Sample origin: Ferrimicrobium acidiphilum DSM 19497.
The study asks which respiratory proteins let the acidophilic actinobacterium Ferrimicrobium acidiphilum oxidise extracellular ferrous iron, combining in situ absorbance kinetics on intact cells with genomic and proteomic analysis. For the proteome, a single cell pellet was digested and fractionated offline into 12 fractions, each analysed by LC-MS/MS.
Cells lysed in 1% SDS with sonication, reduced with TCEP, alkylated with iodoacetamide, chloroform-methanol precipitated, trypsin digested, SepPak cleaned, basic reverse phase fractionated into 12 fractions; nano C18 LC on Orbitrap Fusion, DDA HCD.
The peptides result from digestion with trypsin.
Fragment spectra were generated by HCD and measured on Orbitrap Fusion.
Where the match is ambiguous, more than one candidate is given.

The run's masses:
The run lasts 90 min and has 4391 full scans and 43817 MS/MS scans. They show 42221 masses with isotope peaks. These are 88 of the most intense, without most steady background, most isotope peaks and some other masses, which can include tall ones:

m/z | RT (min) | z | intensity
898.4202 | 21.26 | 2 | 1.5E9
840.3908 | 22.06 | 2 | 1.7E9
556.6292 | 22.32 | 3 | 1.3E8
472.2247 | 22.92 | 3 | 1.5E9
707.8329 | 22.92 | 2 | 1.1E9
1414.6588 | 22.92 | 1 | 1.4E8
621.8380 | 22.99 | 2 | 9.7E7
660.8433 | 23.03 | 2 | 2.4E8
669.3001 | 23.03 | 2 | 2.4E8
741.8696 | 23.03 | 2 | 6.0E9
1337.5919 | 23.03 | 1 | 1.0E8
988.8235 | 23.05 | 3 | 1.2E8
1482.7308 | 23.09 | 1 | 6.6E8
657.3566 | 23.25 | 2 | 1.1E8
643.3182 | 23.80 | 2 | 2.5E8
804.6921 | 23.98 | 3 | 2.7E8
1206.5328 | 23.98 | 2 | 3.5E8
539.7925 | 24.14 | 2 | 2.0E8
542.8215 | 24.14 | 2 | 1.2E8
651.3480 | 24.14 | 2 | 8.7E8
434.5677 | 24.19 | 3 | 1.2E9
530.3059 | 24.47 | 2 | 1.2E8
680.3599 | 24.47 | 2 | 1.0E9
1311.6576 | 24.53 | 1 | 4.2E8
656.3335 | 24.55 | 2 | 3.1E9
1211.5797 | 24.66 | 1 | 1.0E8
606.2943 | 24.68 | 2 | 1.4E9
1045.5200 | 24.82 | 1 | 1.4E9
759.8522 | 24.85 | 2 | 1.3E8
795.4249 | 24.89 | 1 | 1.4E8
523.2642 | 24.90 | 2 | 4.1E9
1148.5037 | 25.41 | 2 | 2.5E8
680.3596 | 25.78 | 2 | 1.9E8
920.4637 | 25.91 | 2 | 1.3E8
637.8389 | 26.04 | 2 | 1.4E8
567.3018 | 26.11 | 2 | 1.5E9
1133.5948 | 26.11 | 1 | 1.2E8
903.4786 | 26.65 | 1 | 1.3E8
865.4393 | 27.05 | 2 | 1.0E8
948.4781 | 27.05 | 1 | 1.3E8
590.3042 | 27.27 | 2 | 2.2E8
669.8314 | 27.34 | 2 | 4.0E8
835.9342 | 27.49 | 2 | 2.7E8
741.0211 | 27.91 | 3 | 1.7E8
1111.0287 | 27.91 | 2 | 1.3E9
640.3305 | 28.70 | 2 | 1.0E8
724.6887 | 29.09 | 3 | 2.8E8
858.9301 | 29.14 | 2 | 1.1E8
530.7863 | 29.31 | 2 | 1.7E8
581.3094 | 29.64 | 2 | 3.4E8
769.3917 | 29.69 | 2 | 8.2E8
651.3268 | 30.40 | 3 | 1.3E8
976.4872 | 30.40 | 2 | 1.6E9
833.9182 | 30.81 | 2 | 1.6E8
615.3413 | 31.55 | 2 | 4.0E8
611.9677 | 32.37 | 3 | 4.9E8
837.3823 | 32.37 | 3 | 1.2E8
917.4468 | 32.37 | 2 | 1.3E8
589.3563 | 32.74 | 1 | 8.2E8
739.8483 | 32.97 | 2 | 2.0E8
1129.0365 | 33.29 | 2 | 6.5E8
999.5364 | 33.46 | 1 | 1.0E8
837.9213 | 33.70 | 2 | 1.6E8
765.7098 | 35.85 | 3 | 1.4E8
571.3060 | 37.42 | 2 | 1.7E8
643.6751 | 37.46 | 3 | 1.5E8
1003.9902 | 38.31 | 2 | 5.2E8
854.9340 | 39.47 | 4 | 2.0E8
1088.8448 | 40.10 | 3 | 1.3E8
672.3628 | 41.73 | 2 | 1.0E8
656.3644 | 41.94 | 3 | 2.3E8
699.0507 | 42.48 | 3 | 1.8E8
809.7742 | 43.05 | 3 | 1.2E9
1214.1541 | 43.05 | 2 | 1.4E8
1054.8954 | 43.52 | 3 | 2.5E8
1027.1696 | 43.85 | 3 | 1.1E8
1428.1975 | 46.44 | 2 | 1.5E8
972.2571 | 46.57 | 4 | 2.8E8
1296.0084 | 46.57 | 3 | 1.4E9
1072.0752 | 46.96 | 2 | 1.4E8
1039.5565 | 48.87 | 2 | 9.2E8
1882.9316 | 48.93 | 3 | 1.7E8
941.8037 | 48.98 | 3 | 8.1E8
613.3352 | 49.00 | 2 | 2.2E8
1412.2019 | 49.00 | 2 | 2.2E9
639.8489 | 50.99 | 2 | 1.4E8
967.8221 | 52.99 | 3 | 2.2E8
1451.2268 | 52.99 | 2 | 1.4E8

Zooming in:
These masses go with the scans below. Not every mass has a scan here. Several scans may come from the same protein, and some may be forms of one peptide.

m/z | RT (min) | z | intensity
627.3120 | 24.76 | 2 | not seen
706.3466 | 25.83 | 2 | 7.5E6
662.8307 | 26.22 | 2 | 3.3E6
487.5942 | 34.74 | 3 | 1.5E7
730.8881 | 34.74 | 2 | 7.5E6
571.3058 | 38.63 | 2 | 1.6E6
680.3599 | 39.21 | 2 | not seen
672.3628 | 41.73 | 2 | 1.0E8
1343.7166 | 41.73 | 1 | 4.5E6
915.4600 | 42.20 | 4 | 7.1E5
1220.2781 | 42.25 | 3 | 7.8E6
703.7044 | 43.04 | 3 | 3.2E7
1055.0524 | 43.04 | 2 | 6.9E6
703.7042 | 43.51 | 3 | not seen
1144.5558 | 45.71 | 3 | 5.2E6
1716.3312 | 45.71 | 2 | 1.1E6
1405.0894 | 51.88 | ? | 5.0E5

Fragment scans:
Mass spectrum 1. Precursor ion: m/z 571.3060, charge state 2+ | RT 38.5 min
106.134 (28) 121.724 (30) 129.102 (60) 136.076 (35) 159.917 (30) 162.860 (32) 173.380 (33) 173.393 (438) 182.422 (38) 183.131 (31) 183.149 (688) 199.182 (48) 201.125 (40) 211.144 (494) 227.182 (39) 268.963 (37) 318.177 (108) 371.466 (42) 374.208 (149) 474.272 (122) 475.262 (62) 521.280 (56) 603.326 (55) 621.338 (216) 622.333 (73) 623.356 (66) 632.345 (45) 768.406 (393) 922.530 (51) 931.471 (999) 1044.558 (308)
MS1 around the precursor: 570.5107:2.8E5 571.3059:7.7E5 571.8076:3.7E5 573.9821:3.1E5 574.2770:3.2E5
What it could be: {"PLYFFGVGNK": "99%"}
Source protein: Periplasmic oligopeptide-binding protein (oppA, A0A0D8FXN5)
Ion assignments:
129.102,y(1)-H2O
136.076,Imm-Y
183.149,a(2)
211.144,b(2)
318.177,y(3)
374.208,b(3)
474.272,y(5)
521.280,b(4)
621.338,y(6)
768.406,y(7)
931.471,y(8)
1044.558,y(9)

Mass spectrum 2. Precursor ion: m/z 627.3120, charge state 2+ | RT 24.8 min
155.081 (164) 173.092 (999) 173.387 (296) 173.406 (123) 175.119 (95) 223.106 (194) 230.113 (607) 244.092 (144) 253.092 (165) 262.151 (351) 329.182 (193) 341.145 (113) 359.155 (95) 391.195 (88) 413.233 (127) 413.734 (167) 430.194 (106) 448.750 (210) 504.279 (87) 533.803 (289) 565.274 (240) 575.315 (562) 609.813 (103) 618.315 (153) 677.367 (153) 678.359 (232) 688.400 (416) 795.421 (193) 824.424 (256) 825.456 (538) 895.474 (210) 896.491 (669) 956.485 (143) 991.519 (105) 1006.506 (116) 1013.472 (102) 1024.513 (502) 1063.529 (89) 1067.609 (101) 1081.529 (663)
What it could be: {"VKGGTAYFAEGPG": "90%"}
Source protein: Periplasmic oligopeptide-binding protein (oppA, A0A0D8FXN5)
Ion assignments:
155.081,y(2)-H2O
173.092,y(2)
230.113,y(3)
341.145,y(4)-H2O
359.155,y(4)
430.194,y(5)
618.315,p-H2O^2
677.367,b(7)
824.424,b(8)
895.474,b(9)
1006.506,b(10)-H2O
1024.513,b(10)
1063.529,b(11)-H2O
1081.529,b(11)

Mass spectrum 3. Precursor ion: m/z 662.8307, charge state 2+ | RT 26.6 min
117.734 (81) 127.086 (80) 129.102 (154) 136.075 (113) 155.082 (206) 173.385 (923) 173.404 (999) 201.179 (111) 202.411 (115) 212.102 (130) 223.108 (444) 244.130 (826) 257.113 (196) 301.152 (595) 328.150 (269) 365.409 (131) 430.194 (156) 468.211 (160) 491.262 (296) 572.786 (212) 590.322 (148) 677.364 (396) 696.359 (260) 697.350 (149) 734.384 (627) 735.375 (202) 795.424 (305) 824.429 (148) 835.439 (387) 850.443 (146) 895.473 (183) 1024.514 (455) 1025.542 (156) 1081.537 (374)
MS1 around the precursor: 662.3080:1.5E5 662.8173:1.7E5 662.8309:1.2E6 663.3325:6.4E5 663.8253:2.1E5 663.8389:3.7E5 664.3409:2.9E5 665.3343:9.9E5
Relative to scan 2, the neutral mass is about 71.04 Da heavier. The peaks in common include that scan's b(7), b(8), b(9), b(10) and b(11). Moved by the same mass: scan 2's y(2) to 244.130 (y(3) here), y(3) to 301.152 (y(4) here), y(4) to 430.194 (y(5) here).
What it could be: {"VKGGTAYFAEGPGA": "90%"}
Source protein: Periplasmic oligopeptide-binding protein (oppA, A0A0D8FXN5)
Ion assignments:
136.075,Imm-Y
212.102,int GPG
244.130,y(3)
301.152,y(4)
430.194,y(5)
677.364,b(7)
824.429,b(8)
895.473,b(9)
1024.514,b(10)
1081.537,b(11)

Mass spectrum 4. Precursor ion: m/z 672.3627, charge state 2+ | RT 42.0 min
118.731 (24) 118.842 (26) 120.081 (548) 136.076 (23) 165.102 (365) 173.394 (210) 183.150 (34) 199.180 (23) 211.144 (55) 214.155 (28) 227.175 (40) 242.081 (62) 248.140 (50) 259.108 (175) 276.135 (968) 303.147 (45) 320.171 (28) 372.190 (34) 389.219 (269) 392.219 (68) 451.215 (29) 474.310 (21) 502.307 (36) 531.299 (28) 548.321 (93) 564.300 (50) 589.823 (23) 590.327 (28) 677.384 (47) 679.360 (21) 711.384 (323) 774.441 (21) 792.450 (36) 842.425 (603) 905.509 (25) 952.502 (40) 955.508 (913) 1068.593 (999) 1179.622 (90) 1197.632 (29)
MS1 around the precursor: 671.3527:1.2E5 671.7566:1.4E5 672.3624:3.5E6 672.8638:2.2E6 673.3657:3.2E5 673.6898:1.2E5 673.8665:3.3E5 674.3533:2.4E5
What it could be: {"FQILMYRPLY": "99%"}
Source protein: Periplasmic oligopeptide-binding protein (oppA, A0A0D8FXN5)
Ion assignments:
120.081,Imm-F
136.076,Imm-Y
183.150,int PL-CO
199.180,int IL-CO
211.144,int PL
227.175,int IL
248.140,a(2)
259.108,b(2)-NH3
276.135,b(2)
320.171,int YR
372.190,b(3)-NH3
389.219,b(3)
392.219,y(3)
451.215,int MYR
474.310,a(4)
502.307,b(4)
531.299,y(4)-NH3
548.321,y(4)
564.300,int LMYR
711.384,y(5)
842.425,y(6)
952.502,b(7)
955.508,y(7)
1068.593,y(8)
1179.622,y(9)-NH3

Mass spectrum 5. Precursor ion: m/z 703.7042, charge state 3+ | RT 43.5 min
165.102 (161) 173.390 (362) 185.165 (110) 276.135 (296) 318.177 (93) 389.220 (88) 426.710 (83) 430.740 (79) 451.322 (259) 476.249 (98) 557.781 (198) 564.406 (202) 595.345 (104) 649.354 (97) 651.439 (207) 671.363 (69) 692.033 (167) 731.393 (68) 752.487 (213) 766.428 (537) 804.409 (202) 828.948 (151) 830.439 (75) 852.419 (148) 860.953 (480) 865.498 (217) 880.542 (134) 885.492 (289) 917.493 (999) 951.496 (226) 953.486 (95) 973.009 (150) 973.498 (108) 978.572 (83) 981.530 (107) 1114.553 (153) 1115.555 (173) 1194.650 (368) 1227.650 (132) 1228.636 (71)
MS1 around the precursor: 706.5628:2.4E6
What it could be: {"FQILM(ox)YRPLYFFGVGNK": "90%"}
Source protein: Periplasmic oligopeptide-binding protein (oppA, A0A0D8FXN5)
Ion assignments:
276.135,b(2)
318.177,y(3)
389.220,b(3)
476.249,b(7)-NH3^2
649.354,y(11)^2
671.363,b(10)^2
804.409,y(13)^2
828.948,y(14)-CH4SO^2
860.953,y(14)^2
885.492,y(15)-CH4SO^2
917.493,y(15)^2
973.009,b(16)-H2O^2
973.498,b(16)-NH3^2
981.530,y(16)^2

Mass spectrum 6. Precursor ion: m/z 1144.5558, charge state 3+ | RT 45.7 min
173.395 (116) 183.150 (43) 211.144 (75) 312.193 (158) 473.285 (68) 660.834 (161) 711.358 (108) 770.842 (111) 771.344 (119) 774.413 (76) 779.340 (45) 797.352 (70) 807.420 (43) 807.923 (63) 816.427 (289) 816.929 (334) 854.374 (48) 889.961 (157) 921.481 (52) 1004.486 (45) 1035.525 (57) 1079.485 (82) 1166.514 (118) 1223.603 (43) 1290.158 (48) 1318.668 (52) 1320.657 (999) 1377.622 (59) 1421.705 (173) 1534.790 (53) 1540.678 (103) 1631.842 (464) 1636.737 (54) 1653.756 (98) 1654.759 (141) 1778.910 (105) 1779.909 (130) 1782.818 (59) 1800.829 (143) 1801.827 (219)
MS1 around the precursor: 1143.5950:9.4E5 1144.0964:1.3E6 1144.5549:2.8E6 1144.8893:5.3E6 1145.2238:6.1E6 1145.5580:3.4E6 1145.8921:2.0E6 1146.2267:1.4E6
What it could be: {"GGTAYFAEGPGASPNYIFPLTPSTNFSVDNLAR": "99%"}
Source protein: Periplasmic oligopeptide-binding protein (oppA, A0A0D8FXN5)
Ion assignments:
183.150,int PL-CO
211.144,int PL
312.193,int PLT
473.285,y(4)
660.834,y(12)^2
711.358,y(13)^2
774.413,y(7)
779.340,b(8)-H2O
797.352,b(8)
807.420,y(15)-H2O^2
807.923,y(15)-H2O^2 M+1
816.427,y(15)^2
816.929,y(15)^2 M+1
854.374,b(9)
889.961,y(16)^2
921.481,y(8)
1035.525,y(9)
1079.485,b(12)
1166.514,b(13)
1223.603,y(11)
1320.657,y(12)
1377.622,b(15)
1421.705,y(13)
1534.790,y(14)
1540.678,b(16)
1631.842,y(15)
1636.737,b(17)-NH3
1653.756,b(17)
1654.759,b(17) M+1
1778.910,y(16)
1779.909,y(16) M+1
1782.818,b(18)-H2O
1800.829,b(18)
1801.827,b(18) M+1

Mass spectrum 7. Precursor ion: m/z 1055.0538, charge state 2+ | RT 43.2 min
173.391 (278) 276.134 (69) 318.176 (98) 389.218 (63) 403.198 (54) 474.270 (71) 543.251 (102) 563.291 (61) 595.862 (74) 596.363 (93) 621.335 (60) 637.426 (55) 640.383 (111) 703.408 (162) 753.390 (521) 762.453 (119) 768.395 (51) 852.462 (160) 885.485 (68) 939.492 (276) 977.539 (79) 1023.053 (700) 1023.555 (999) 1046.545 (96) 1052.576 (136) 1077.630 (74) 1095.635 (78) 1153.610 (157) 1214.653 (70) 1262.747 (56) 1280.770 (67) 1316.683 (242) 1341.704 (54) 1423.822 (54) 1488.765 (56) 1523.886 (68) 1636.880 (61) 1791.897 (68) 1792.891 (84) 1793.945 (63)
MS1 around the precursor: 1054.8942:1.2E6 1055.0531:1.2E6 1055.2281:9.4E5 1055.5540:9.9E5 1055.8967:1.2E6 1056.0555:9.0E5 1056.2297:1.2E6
The same neutral mass as scan 5, at another charge and at about the same time. The peaks in common include that scan's b(2), b(3) and y(3).
What it could be: {"FQILM(ox)YRPLYFFGVGNK": "90%"}
Source protein: Periplasmic oligopeptide-binding protein (oppA, A0A0D8FXN5)
Ion assignments:
276.134,b(2)
318.176,y(3)
389.218,b(3)
474.270,y(5)
621.335,y(6)
768.395,y(7)
1023.053,p-CH4SO^2
1023.555,p-CH4SO^2 M+1
1046.545,p-NH3^2
1341.704,b(10)
1488.765,b(11)

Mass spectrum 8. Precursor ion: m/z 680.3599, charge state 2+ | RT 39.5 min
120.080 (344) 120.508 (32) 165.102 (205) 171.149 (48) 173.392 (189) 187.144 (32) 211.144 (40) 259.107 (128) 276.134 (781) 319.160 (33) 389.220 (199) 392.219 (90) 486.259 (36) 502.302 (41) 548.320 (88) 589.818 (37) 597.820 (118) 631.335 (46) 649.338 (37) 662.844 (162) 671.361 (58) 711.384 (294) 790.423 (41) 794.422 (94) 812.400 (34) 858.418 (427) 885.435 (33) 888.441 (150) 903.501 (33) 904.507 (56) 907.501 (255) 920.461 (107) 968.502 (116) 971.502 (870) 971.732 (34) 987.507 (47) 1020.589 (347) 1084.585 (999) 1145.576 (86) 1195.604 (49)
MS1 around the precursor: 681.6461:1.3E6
Relative to scan 4, the neutral mass is about 15.99 Da heavier. Recurring here: scan 4's b(2), b(3), b(4), y(3), y(4) and y(5). Shifted by that mass: that scan's b(7) to 968.502, y(6) to 858.418, y(7) to 971.502, y(8) to 1084.585.
What it could be: {"FQILM(ox)YRPLY": "99%"}
Source protein: Periplasmic oligopeptide-binding protein (oppA, A0A0D8FXN5)
Ion assignments:
120.080,Imm-F
211.144,int PL
259.107,b(2)-NH3
276.134,b(2)
389.220,b(3)
392.219,y(3)
486.259,y(7)^2
502.302,b(4)
548.320,y(4)
589.818,b(9)^2
649.338,b(5)
671.361,p-H2O^2
711.384,y(5)
794.422,y(6)-CH4SO
812.400,b(6)
858.418,y(6)
904.507,b(7)-CH4SO
907.501,y(7)-CH4SO
968.502,b(7)
971.502,y(7)
1020.589,y(8)-CH4SO
1084.585,y(8)

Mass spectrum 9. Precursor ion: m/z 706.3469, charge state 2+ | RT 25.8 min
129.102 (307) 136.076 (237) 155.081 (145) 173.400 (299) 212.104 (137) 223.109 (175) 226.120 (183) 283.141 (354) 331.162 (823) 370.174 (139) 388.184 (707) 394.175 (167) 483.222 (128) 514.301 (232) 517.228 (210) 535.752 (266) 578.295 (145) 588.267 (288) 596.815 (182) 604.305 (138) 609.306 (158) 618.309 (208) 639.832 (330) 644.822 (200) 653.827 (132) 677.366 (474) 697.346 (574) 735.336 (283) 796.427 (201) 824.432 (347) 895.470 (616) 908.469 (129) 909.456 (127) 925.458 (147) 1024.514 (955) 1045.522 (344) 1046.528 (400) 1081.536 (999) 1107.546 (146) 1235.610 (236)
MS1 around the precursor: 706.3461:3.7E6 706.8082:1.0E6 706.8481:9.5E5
Compared with scan 3, this peptide measures about 87.03 Da heavier. Shared peaks include scan 3's b(7), b(8), b(9), b(10) and b(11). Moved by the same mass: scan 3's y(3) to 331.162 (y(4) here), y(4) to 388.184 (y(5) here), y(5) to 517.228 (y(6) here).
What it could be: {"VKGGTAYFAEGPGAS": "99%"}
Source protein: Periplasmic oligopeptide-binding protein (oppA, A0A0D8FXN5)
Ion assignments:
136.076,Imm-Y
155.081,int GP
212.104,int GPG
226.120,int PGA
283.141,int GPGA
331.162,y(4)
370.174,y(5)-H2O
388.184,y(5)
514.301,b(6)
517.228,y(6)
588.267,y(7)
609.306,b(13)-H2O^2
618.309,b(13)^2
644.822,b(14)-H2O^2
653.827,b(14)^2
677.366,b(7)
697.346,p-H2O^2
735.336,y(8)
824.432,b(8)
895.470,b(9)
1024.514,b(10)
1081.536,b(11)
1235.610,b(13)

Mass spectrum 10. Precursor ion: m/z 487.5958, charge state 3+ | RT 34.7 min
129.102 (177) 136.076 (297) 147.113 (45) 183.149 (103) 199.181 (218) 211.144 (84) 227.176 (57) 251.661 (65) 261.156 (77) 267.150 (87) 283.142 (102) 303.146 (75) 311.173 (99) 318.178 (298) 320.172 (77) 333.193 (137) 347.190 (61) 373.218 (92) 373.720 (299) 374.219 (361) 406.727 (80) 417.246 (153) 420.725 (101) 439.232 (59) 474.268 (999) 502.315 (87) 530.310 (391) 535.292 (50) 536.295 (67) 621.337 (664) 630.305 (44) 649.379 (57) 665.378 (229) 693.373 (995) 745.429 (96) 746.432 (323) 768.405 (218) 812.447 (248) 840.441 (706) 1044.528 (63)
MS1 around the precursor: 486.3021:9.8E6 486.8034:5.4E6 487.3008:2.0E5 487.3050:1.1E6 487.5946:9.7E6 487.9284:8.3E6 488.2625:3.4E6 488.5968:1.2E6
Against scan 1, the neutral mass is about 319.17 Da heavier. The peaks in common include scan 1's y(3), y(5), y(6) and y(7). Moved by the same mass: scan 1's b(2) to 530.310 (b(4) here), b(3) to 693.373 (b(5) here), b(4) to 840.441 (b(6) here).
What it could be: {"YRPLYFFGVGNK": "99%"}
Source protein: Periplasmic oligopeptide-binding protein (oppA, A0A0D8FXN5)
Ion assignments:
129.102,y(1)-H2O
136.076,Imm-Y
147.113,y(1)
183.149,int PL-CO
211.144,int PL
261.156,y(2)
303.146,b(2)-NH3
311.173,y(6)^2
318.178,y(3)
320.172,b(2)
347.190,b(5)^2
417.246,y(4)
420.725,b(6)^2
474.268,y(5)
502.315,a(4)
530.310,b(4)
621.337,y(6)
665.378,a(5)
693.373,b(5)
768.405,y(7)
812.447,a(6)
840.441,b(6)
1044.528,b(8)

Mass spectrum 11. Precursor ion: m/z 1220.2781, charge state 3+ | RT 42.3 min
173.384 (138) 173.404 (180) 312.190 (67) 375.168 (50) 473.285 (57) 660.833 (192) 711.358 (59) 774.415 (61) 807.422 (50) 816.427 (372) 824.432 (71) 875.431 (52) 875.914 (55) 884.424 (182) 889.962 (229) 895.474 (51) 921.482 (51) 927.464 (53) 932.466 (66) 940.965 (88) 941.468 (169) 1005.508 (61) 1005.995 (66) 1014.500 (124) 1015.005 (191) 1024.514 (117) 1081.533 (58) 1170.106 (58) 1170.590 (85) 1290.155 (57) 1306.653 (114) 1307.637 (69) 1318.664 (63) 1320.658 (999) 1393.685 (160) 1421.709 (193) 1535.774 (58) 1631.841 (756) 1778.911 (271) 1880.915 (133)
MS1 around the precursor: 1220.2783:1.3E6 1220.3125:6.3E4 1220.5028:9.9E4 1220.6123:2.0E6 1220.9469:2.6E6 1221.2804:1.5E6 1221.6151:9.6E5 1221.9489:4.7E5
Against scan 6, this peptide measures about 227.17 Da heavier. Recurring here: scan 6's y(12), y(12)^2, y(13), y(13)^2, y(15), y(15)^2, y(16) and y(16)^2. Moved by the same mass: that scan's b(8) to 1024.514 (b(10) here), b(9) to 1081.533 (b(11) here), b(12) to 1306.653 (b(14) here), b(13) to 1393.685 (b(15) here), b(17) to 1880.915 (b(19) here).
What it could be: {"VKGGTAYFAEGPGASPNYIFPLTPSTNFSVDNLAR": "90%"}
Source protein: Periplasmic oligopeptide-binding protein (oppA, A0A0D8FXN5)
Ion assignments:
375.168,int PNY
473.285,y(4)
660.833,y(12)^2
711.358,y(13)^2
774.415,y(7)
807.422,y(15)-H2O^2
816.427,y(15)^2
824.432,b(8)
875.914,b(18)-NH3^2
884.424,b(18)^2
889.962,y(16)^2
895.474,b(9)
921.482,y(8)
940.965,b(19)^2
941.468,b(19)^2 M+1
1005.995,b(20)-NH3^2
1014.500,b(20)^2
1015.005,b(20)^2 M+1
1024.514,b(10)
1081.533,b(11)
1306.653,b(14)
1320.658,y(12)
1393.685,b(15)
1421.709,y(13)
1631.841,y(15)
1778.911,y(16)
1880.915,b(19)

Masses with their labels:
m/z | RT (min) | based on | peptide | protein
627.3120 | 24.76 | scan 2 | VKGGTAYFAEGPG | oppA
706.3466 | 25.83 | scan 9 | VKGGTAYFAEGPGAS | oppA
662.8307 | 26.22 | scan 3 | VKGGTAYFAEGPGA | oppA
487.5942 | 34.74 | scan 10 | YRPLYFFGVGNK | oppA
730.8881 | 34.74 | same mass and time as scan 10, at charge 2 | YRPLYFFGVGNK | oppA
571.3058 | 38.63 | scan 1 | PLYFFGVGNK | oppA
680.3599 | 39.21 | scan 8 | FQILM(ox)YRPLY | oppA
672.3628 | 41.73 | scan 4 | FQILMYRPLY | oppA
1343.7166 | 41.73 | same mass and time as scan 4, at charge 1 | FQILMYRPLY | oppA
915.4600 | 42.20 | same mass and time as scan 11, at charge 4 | VKGGTAYFAEGPGASPNYIFPLTPSTNFSVDNLAR | oppA
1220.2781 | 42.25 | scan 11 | VKGGTAYFAEGPGASPNYIFPLTPSTNFSVDNLAR | oppA
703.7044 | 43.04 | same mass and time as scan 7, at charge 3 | FQILM(ox)YRPLYFFGVGNK | oppA
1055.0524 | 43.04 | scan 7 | FQILM(ox)YRPLYFFGVGNK | oppA
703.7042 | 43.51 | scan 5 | FQILM(ox)YRPLYFFGVGNK | oppA
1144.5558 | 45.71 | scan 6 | GGTAYFAEGPGASPNYIFPLTPSTNFSVDNLAR | oppA
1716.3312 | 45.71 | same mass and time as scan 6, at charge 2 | GGTAYFAEGPGASPNYIFPLTPSTNFSVDNLAR | oppA
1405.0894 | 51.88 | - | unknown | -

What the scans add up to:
- Scans 1, 2, 3, 4, 5, 6, 7, 8, 9, 10 and 11: 9 peptides of Periplasmic oligopeptide-binding protein (oppA, A0A0D8FXN5). These scans cover residues 54-105 of its 626 residues.